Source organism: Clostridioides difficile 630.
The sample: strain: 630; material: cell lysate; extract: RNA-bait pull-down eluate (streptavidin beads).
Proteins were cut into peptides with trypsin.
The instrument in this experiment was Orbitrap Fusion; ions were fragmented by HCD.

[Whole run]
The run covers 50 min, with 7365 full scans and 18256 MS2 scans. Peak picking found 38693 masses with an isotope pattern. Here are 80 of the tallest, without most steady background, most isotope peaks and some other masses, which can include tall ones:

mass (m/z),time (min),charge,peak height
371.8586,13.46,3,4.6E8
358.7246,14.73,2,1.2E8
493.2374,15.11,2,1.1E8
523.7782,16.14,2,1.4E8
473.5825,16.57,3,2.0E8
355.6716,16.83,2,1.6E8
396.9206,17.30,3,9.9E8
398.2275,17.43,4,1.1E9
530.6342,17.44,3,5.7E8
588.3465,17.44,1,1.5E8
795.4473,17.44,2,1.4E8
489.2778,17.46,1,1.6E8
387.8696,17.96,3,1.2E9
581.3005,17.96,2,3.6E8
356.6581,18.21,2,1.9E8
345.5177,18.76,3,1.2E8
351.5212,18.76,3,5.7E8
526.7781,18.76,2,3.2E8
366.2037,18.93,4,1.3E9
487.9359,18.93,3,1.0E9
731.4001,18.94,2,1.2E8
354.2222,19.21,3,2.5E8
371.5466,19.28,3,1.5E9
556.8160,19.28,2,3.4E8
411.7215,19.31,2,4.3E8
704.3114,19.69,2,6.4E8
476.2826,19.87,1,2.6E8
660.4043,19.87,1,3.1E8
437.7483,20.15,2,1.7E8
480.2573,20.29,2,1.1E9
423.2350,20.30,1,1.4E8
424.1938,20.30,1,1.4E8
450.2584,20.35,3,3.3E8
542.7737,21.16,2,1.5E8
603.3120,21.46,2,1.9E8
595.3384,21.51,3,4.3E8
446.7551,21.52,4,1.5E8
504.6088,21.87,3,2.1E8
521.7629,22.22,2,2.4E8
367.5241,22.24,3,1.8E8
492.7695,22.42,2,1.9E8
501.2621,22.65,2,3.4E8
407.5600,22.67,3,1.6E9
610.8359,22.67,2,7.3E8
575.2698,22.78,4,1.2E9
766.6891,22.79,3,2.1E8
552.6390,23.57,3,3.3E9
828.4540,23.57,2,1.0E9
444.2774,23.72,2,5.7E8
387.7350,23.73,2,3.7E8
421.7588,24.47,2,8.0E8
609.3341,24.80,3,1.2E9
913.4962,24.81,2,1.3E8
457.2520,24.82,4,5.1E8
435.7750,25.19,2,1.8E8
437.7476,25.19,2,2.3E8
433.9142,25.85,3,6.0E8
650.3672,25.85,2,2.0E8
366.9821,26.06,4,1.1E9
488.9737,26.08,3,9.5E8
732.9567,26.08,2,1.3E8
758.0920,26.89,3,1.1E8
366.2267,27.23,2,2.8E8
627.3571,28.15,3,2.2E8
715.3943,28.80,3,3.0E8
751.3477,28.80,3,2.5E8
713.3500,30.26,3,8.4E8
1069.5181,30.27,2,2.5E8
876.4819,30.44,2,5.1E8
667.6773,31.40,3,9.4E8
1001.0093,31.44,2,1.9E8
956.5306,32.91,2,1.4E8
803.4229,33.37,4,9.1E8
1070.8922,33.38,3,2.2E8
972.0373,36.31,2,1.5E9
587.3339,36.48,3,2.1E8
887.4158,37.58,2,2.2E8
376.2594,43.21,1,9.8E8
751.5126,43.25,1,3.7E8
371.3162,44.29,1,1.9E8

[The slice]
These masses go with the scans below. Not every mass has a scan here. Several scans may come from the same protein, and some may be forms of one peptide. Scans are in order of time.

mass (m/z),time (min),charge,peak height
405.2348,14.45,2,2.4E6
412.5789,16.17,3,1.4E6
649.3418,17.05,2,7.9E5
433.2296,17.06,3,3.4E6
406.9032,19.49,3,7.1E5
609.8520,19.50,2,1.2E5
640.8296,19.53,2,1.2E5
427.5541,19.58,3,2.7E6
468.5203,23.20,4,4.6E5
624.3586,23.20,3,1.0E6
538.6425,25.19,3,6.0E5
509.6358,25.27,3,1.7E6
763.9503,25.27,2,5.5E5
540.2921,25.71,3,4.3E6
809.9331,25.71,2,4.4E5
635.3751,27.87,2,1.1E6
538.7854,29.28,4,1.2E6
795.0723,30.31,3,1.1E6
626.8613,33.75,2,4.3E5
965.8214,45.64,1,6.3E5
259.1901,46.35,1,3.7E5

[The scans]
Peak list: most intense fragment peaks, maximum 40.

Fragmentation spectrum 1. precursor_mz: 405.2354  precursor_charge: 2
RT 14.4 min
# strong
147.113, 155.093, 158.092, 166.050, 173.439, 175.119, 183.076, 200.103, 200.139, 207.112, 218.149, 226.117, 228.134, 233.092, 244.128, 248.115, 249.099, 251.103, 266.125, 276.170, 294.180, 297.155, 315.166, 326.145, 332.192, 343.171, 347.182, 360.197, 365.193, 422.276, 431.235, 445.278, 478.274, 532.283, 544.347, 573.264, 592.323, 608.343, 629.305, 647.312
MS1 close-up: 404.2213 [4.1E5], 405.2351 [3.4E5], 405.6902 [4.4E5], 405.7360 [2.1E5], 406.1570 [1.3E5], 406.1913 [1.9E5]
Matched peaks: y1 = 147.113 | y2 = 218.149 | y3 = 332.192 | y4 = 445.278 | y5 = 544.347 | b2 = 266.125 | b3 = 365.193 | b4 = 478.274 | b5 = 592.323 | y2-H2O = 200.139 | y3-NH3 = 315.166 | b2-H2O = 248.115 | b2-NH3 = 249.099 | b3-H2O = 347.182
Suggested sequence: HQVLNAK
Posterior probability: 0.98
Competing matches: none in contention
Protein: Protein translocase subunit SecA 2 (secA2, Q183M9)

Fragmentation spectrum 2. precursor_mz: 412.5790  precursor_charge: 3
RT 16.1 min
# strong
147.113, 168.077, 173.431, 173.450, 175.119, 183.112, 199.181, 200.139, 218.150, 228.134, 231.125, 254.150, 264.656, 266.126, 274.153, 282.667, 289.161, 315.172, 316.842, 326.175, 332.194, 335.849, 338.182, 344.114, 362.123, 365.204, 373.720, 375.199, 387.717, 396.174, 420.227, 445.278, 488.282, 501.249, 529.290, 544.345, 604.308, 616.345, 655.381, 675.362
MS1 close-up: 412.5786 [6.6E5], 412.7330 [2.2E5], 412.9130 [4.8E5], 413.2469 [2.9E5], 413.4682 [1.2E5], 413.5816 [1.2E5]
Against scan 1, the neutral mass is about 426.26 Da heavier. The peaks in common include scan 1's y1, y2, y3, y4 and y5.
Matched peaks: y1 = 147.113 | y2 = 218.150 | y3 = 332.194 | y4 = 445.278 | y5 = 544.345 | b5^2 = 282.667 | y2-H2O = 200.139 | y6-NH3 = 655.381 | b2-H2O = 168.077 | b5-NH3^2 = 274.153 | b6-NH3 = 675.362 | b6-NH3^2 = 338.182 | b7-NH3^2 = 387.717
Suggested sequence: QGIKHQVLNAK
Posterior probability: 0.99
Competing matches: none in contention
Protein: Protein translocase subunit SecA 2 (secA2, Q183M9)

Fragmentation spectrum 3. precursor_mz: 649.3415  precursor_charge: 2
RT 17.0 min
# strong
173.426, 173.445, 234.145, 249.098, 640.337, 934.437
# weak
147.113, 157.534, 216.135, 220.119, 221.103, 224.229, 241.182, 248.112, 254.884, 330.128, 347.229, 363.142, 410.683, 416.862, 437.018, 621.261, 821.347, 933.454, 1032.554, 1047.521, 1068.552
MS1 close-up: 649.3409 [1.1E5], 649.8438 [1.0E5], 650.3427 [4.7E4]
Matched peaks: y1 = 147.113 | y2 = 234.145 | y3 = 347.229 | y9 = 1032.554 | y2-H2O = 216.135 | b2-H2O = 248.112 | b2-NH3 = 249.098 | b3-H2O = 363.142 | b5-NH3 = 621.261 | b7-NH3 = 821.347 | b7-H2O^2 = 410.683 | b8-H2O = 933.454 | b8-NH3 = 934.437 | b9-NH3 = 1047.521 | prec-H2O^2 = 640.337 | internal EAE = 330.128
Suggested sequence: QHDKEAEIISK
Posterior probability: 0.90
Competing matches: none in contention
Protein: Protein translocase subunit SecA 2 (secA2, Q183M9)

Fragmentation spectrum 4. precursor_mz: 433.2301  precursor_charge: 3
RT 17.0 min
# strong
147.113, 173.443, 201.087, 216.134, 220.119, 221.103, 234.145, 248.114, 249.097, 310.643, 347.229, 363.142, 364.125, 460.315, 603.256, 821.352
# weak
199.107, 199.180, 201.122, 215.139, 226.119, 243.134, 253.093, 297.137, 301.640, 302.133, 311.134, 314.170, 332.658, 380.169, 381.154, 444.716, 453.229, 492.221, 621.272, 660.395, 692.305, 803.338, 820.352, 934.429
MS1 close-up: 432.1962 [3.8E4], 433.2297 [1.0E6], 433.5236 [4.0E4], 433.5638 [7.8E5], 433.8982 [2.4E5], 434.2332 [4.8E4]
Same neutral mass as scan 3, in a different charge state and at about the same time. Recurring here: that scan's y1, y2 and y3.
Matched peaks: y1 = 147.113 | y2 = 234.145 | y3 = 347.229 | y4 = 460.315 | y6 = 660.395 | b3 = 381.154 | y2-H2O = 216.134 | b2-H2O = 248.114 | b2-NH3 = 249.097 | b3-H2O = 363.142 | b3-NH3 = 364.125 | b4-NH3 = 492.221 | b5-NH3 = 621.272 | b5-H2O^2 = 310.643 | b5-NH3^2 = 311.134 | b6-NH3 = 692.305 | b7-H2O = 820.352 | b7-NH3 = 821.352 | b8-NH3 = 934.429 | internal EA = 201.087 | internal IS = 201.122 | internal EI-CO = 215.139 | internal EI = 243.134 | internal HD = 253.093 | internal AEI = 314.170
Suggested sequence: QHDKEAEIISK
Posterior probability: 0.99
Competing matches: none in contention
Protein: Protein translocase subunit SecA 2 (secA2, Q183M9)

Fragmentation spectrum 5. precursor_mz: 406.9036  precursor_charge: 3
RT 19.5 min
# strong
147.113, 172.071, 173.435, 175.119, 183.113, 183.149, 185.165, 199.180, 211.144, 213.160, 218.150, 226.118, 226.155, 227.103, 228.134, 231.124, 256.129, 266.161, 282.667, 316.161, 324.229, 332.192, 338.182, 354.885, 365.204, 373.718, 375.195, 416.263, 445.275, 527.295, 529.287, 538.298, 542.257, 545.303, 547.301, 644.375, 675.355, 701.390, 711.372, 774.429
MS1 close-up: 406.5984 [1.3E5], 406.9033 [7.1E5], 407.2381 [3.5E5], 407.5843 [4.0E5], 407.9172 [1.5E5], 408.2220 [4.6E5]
Against scan 2, the neutral mass is about 17.03 Da lighter. Recurring here: scan 2's y1, y2, y3 and y4.
Matched peaks: y1 = 147.113 | y2 = 218.150 | y3 = 332.192 | y4 = 445.275 | b5 = 547.301 | b6 = 675.355 | b6^2 = 338.182 | b7 = 774.429 | b5-H2O = 529.287
Suggested sequence: (-17.03)-QGIKHQVLNAK
Posterior probability: 0.99
Competing matches: none in contention
Protein: Protein translocase subunit SecA 2 (secA2, Q183M9)

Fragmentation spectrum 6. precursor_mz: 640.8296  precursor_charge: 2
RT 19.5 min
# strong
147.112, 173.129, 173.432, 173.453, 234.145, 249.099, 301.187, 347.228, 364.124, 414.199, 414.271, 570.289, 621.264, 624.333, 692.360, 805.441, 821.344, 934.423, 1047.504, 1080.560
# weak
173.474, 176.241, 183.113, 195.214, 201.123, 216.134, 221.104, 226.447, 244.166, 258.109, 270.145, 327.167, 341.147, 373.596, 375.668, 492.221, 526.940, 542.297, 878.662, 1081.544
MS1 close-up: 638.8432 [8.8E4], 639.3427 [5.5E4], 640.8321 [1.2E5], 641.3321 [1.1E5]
Relative to scan 3, the neutral mass is about 17.02 Da lighter. The peaks in common include that scan's y1, y2 and y3.
Matched peaks: y1 = 147.112 | y2 = 234.145 | y3 = 347.228 | b2 = 249.099 | b3 = 364.124 | b4 = 492.221 | b5 = 621.264 | b7 = 821.344 | b8 = 934.423 | b9 = 1047.504 | y2-H2O = 216.134 | a2 = 221.104
Suggested sequence: (-17.03)-QHDKEAEIISK
Posterior probability: 0.99
Competing matches: none in contention
Protein: Protein translocase subunit SecA 2 (secA2, Q183M9)

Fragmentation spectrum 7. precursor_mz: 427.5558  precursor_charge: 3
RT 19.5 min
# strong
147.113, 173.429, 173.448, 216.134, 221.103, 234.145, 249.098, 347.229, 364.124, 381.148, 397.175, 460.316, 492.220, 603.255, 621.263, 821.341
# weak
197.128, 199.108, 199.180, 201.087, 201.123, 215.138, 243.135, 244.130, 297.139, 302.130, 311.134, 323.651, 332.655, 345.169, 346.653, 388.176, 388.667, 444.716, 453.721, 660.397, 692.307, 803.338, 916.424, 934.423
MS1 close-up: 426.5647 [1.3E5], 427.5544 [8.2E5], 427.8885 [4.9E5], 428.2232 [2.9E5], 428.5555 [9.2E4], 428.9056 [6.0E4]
The same neutral mass as scan 6, in a different charge state and at about the same time. The peaks in common include that scan's b3, b4, b5, b7, b8, y1, y2 and y3.
Matched peaks: y1 = 147.113 | y2 = 234.145 | y3 = 347.229 | y4 = 460.316 | y6 = 660.397 | b2 = 249.098 | b3 = 364.124 | b4 = 492.220 | b5 = 621.263 | b5^2 = 311.134 | b6^2 = 346.653 | b7 = 821.341 | b8 = 934.423 | y2-H2O = 216.134 | b5-H2O = 603.255 | b5-H2O^2 = 302.130 | b7-H2O = 803.338 | b8-H2O = 916.424 | a2 = 221.103 | internal EA = 201.087 | internal IS = 201.123 | internal EI-CO = 215.138 | internal EI = 243.135 | internal DK = 244.130
Suggested sequence: (-17.03)-QHDKEAEIISK
Posterior probability: 0.99
Competing matches: none in contention
Protein: Protein translocase subunit SecA 2 (secA2, Q183M9)

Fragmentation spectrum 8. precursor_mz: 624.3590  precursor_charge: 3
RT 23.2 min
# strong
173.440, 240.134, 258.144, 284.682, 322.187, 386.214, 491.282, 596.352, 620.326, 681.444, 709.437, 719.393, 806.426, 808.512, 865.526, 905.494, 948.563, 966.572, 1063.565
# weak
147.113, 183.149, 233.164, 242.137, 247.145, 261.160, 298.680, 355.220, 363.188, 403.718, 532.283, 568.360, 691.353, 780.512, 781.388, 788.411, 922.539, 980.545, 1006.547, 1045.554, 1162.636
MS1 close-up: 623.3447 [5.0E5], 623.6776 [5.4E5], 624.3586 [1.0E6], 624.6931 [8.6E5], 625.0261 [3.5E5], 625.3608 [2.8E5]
Matched peaks: y1 = 147.113 | y3 = 363.188 | y4 = 491.282 | y5 = 620.326 | y6 = 719.393 | y7 = 806.426 | y7^2 = 403.718 | y8 = 905.494 | y9 = 1006.547 | y10 = 1063.565 | y10^2 = 532.283 | y11 = 1162.636 | b3 = 386.214 | b4^2 = 242.137 | b5 = 596.352 | b5^2 = 298.680 | b6 = 709.437 | b6^2 = 355.220 | b7 = 808.512 | b8 = 865.526 | b9 = 966.572 | y2-H2O = 258.144 | y7-H2O = 788.411 | y10-H2O = 1045.554 | b9-H2O = 948.563 | a5 = 568.360 | a6 = 681.444 | a7 = 780.512
Suggested sequence: TRQPILVGTVSVEKSEK
Posterior probability: 0.99
Competing matches: none in contention
Protein: Protein translocase subunit SecA 2 (secA2, Q183M9)

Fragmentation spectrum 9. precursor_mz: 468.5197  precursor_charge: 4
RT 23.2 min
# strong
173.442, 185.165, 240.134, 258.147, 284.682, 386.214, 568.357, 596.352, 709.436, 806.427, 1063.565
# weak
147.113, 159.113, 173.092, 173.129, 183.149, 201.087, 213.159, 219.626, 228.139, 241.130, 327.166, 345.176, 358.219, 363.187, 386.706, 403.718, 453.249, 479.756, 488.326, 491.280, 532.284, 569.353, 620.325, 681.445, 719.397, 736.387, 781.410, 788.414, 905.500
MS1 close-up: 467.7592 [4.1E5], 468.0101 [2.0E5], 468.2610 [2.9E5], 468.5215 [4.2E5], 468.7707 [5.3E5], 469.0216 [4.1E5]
The same neutral mass as scan 8, at another charge and at about the same time. The peaks in common include that scan's y4, y5, y6, y7, y7^2, y8, y10 and y10^2.
Matched peaks: y1 = 147.113 | y3 = 363.187 | y4 = 491.280 | y5 = 620.325 | y6 = 719.397 | y7 = 806.427 | y7^2 = 403.718 | y8 = 905.500 | y8^2 = 453.249 | y10 = 1063.565 | y10^2 = 532.284 | b3 = 386.214 | b5 = 596.352 | b6 = 709.436 | y2-H2O = 258.147 | y3-H2O = 345.176 | y3-H2O^2 = 173.092 | y7-H2O = 788.414 | b2-NH3 = 241.130 | a3 = 358.219 | a5 = 568.357 | a6 = 681.445 | internal LV-CO = 185.165 | internal LV = 213.159
Suggested sequence: TRQPILVGTVSVEKSEK
Posterior probability: 0.99
Competing matches: none in contention
Protein: Protein translocase subunit SecA 2 (secA2, Q183M9)

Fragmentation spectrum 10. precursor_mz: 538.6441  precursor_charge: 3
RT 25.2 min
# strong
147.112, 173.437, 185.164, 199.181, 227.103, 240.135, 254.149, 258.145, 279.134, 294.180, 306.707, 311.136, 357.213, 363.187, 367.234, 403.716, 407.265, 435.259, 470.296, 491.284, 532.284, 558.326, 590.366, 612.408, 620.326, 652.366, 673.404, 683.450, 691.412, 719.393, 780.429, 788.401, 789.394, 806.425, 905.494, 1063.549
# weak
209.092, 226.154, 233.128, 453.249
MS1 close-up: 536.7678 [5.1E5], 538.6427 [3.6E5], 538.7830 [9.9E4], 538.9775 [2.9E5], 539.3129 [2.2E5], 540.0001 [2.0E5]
Compared with scan 9, the neutral mass is about 257.14 Da lighter. The peaks in common include scan 9's y4, y5, y6, y7, y7^2, y8, y8^2 and y10^2.
Matched peaks: y1 = 147.112 | y3 = 363.187 | y4 = 491.284 | y5 = 620.326 | y6 = 719.393 | y7 = 806.425 | y7^2 = 403.716 | y8 = 905.494 | y8^2 = 453.249 | y10^2 = 532.284 | y2-H2O = 258.145 | y7-NH3 = 789.394 | b2-NH3 = 209.092 | b4-NH3 = 435.259 | b6-H2O = 590.366 | b7-H2O = 691.412 | internal VEK = 357.213
Suggested sequence: QPILVGTVSVEKSEK
Posterior probability: 0.99
Competing matches: none in contention
Protein: Protein translocase subunit SecA 2 (secA2, Q183M9)

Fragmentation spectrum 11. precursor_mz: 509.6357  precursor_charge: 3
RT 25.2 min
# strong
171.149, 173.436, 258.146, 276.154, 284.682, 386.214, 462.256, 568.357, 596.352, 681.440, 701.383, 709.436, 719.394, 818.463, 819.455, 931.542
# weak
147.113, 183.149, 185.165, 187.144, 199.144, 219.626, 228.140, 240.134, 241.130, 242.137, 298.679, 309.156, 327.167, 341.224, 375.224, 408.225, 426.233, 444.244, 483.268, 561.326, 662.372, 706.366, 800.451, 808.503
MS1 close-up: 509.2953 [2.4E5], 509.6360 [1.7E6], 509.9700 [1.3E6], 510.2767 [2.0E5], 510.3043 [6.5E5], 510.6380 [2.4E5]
Against scan 9, this peptide measures about 344.16 Da lighter. The peaks in common include scan 9's b3, b5, b6 and y1. Shifted by that mass: that scan's y5 to 276.154 (y2 here), y6 to 375.224 (y3 here), y7 to 462.256 (y4 here), y8 to 561.326 (y5 here), y10 to 719.394 (y7 here).
Matched peaks: y1 = 147.113 | y2 = 276.154 | y3 = 375.224 | y4 = 462.256 | y5 = 561.326 | y6 = 662.372 | y7 = 719.394 | y8 = 818.463 | y9 = 931.542 | b3 = 386.214 | b4 = 483.268 | b4^2 = 242.137 | b5 = 596.352 | b5^2 = 298.679 | b6 = 709.436 | b7 = 808.503 | y2-H2O = 258.146 | y4-H2O = 444.244 | y7-H2O = 701.383 | y8-H2O = 800.451 | b2-NH3 = 241.130 | a5 = 568.357 | a6 = 681.440
Suggested sequence: TRQPILVGTVSVEK
Posterior probability: 0.99
Competing matches: none in contention
Protein: Protein translocase subunit SecA 2 (secA2, Q183M9)

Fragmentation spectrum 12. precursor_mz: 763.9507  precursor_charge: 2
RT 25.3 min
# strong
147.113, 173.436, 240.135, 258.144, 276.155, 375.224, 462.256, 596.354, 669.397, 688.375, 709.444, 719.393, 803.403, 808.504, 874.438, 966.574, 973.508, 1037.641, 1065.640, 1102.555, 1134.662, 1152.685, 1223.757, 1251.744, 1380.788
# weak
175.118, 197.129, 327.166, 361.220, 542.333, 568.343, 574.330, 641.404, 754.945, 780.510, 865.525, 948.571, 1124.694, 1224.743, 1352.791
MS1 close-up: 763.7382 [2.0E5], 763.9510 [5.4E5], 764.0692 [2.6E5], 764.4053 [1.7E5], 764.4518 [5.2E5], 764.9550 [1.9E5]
The same neutral mass as scan 11, at another charge and at about the same time. The peaks in common include scan 11's b5, b7, y1, y2, y3, y4 and y7.
Matched peaks: y1 = 147.113 | y2 = 276.155 | y3 = 375.224 | y4 = 462.256 | y7 = 719.393 | b5 = 596.354 | b7 = 808.504 | b8 = 865.525 | b9 = 966.574 | b10 = 1065.640 | b11 = 1152.685 | b12 = 1251.744 | b13 = 1380.788 | y2-H2O = 258.144 | b9-H2O = 948.571 | b11-H2O = 1134.662 | a7 = 780.510 | a10 = 1037.641 | a13 = 1352.791 | prec-H2O^2 = 754.945
Suggested sequence: TRQPILVGTVSVEK
Posterior probability: 0.99
Competing matches: none in contention
Protein: Protein translocase subunit SecA 2 (secA2, Q183M9)

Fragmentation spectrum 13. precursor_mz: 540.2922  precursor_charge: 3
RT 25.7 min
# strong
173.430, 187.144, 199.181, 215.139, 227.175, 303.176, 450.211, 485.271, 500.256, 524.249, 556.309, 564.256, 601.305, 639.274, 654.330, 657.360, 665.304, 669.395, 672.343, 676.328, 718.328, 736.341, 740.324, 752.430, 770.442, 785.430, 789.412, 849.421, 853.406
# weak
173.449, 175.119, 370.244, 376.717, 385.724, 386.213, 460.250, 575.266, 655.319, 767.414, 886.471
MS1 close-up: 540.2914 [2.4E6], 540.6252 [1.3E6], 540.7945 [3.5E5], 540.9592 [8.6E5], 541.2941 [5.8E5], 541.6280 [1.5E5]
Matched peaks: y1 = 175.119 | y3 = 303.176 | y4 = 450.211 | y5 = 564.256 | y6 = 665.304 | y7 = 736.341 | y8 = 849.421 | b4 = 370.244 | b5 = 485.271 | b6 = 556.309 | b7 = 669.395 | b8 = 770.442 | b8^2 = 385.724 | y4-CH4SO = 386.213 | y5-CH4SO = 500.256 | y6-CH4SO = 601.305 | y7-CH4SO = 672.343 | y7-H2O = 718.328 | y8-CH4SO = 785.430 | y9-CH4SO = 886.471 | b8-H2O = 752.430 | b8-H2O^2 = 376.717 | internal IT-CO = 187.144 | internal IT = 215.139
Suggested sequence: AGKLDAITIATNM(+15.99)AGR
Posterior probability: 0.99
Competing matches: none in contention
Protein: Protein translocase subunit SecA 2 (secA2, Q183M9)

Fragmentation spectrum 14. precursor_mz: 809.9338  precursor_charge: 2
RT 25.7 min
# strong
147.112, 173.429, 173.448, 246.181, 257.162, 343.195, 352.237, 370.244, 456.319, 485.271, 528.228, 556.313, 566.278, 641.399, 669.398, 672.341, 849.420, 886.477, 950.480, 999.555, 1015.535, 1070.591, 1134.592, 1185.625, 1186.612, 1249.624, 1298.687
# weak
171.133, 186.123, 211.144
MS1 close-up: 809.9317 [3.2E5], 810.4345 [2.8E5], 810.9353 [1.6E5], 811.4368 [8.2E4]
The same neutral mass as scan 13, at another charge and at about the same time. Recurring here: scan 13's b4, b5, b6, b7 and y8.
Matched peaks: y8 = 849.420 | y9 = 950.480 | y11 = 1134.592 | y12 = 1249.624 | b3 = 257.162 | b4 = 370.244 | b5 = 485.271 | b6 = 556.313 | b7 = 669.398 | y7-CH4SO = 672.341 | y9-CH4SO = 886.477 | y10-CH4SO = 999.555 | y12-CH4SO = 1185.625 | b4-H2O = 352.237 | b13-H2O = 1298.687 | a7 = 641.399
Suggested sequence: AGKLDAITIATNM(+15.99)AGR
Posterior probability: 0.90
Competing matches: none in contention
Protein: Protein translocase subunit SecA 2 (secA2, Q183M9)

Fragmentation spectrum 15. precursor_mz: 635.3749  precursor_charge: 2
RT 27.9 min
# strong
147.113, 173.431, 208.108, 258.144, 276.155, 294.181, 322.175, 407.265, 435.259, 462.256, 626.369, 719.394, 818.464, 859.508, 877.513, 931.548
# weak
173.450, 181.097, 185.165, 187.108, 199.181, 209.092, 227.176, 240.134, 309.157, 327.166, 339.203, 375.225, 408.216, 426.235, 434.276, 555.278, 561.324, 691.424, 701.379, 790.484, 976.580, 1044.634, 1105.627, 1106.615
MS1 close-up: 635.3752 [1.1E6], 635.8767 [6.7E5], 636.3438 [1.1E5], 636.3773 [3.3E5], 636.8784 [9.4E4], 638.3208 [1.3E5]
Relative to scan 11, this peptide measures about 257.15 Da lighter. The peaks in common include that scan's y1, y2, y3, y4, y5, y7, y8 and y9. Moved by the same mass: scan 11's b5 to 339.203 (b3 here).
Matched peaks: y1 = 147.113 | y2 = 276.155 | y3 = 375.225 | y4 = 462.256 | y5 = 561.324 | y7 = 719.394 | y8 = 818.464 | y9 = 931.548 | y10 = 1044.634 | b3 = 339.203 | y2-H2O = 258.144 | y7-H2O = 701.379 | b2-H2O = 208.108 | b2-NH3 = 209.092 | b3-NH3 = 322.175 | b4-H2O = 434.276 | b4-NH3 = 435.259 | b8-H2O = 790.484 | b9-H2O = 877.513 | b10-H2O = 976.580 | b11-H2O = 1105.627 | b11-NH3 = 1106.615 | prec-H2O^2 = 626.369 | internal VS = 187.108 | internal IL-CO = 199.181 | internal IL = 227.176
Suggested sequence: QPILVGTVSVEK
Posterior probability: 0.99
Competing matches: none in contention
Protein: Protein translocase subunit SecA 2 (secA2, Q183M9)

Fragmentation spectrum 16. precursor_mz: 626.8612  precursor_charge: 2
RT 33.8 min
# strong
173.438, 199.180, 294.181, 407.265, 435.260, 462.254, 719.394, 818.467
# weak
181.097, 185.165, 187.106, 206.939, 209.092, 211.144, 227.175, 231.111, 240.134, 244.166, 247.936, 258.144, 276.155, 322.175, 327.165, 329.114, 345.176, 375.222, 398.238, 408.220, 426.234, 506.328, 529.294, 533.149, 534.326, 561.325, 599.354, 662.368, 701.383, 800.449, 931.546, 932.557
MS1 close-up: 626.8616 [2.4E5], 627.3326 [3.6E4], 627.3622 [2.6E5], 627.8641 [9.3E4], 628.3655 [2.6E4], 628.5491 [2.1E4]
Relative to scan 15, this peptide measures about 17.03 Da lighter. Shared peaks include that scan's y2, y3, y4, y5, y7, y8 and y9. Shifted by that mass: that scan's b3 to 322.175.
Matched peaks: y2 = 276.155 | y3 = 375.222 | y4 = 462.254 | y5 = 561.325 | y6 = 662.368 | y7 = 719.394 | y8 = 818.467 | y9 = 931.546 | b2 = 209.092 | b3 = 322.175 | b4 = 435.260 | b5 = 534.326 | y2-H2O = 258.144 | y7-H2O = 701.383 | y8-H2O = 800.449 | a2 = 181.097 | a3 = 294.181 | a4 = 407.265 | internal VS = 187.106 | internal IL-CO = 199.180 | internal PI = 211.144 | internal IL = 227.175 | internal GTVS = 345.176 | y9 isotope = 932.557
Suggested sequence: (-17.03)-QPILVGTVSVEK
Posterior probability: 0.99
Competing matches: none in contention
Protein: Protein translocase subunit SecA 2 (secA2, Q183M9)

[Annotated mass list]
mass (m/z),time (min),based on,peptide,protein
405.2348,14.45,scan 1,HQVLNAK,secA2
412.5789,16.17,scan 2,QGIKHQVLNAK,secA2
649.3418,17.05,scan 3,QHDKEAEIISK,secA2
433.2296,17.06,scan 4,QHDKEAEIISK,secA2
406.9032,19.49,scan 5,(-17.03)-QGIKHQVLNAK,secA2
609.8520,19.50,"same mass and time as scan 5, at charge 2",(-17.03)-QGIKHQVLNAK,secA2
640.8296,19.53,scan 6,(-17.03)-QHDKEAEIISK,secA2
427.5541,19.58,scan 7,(-17.03)-QHDKEAEIISK,secA2
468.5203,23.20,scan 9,TRQPILVGTVSVEKSEK,secA2
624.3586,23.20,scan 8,TRQPILVGTVSVEKSEK,secA2
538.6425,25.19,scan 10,QPILVGTVSVEKSEK,secA2
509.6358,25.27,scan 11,TRQPILVGTVSVEK,secA2
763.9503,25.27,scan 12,TRQPILVGTVSVEK,secA2
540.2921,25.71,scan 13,AGKLDAITIATNM(+15.99)AGR,secA2
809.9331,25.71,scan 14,AGKLDAITIATNM(+15.99)AGR,secA2
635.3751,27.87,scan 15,QPILVGTVSVEK,secA2
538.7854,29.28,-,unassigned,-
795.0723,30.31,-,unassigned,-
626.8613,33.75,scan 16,(-17.03)-QPILVGTVSVEK,secA2
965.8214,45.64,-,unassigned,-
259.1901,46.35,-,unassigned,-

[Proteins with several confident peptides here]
- Scans 1, 2, 3, 4, 5, 6, 7, 8, 9, 10, 11, 12, 13, 14, 15 and 16: 8 peptides of Protein translocase subunit SecA 2 (secA2, Q183M9). These scans cover residues 427-443 and 451-488 of its 781 residues.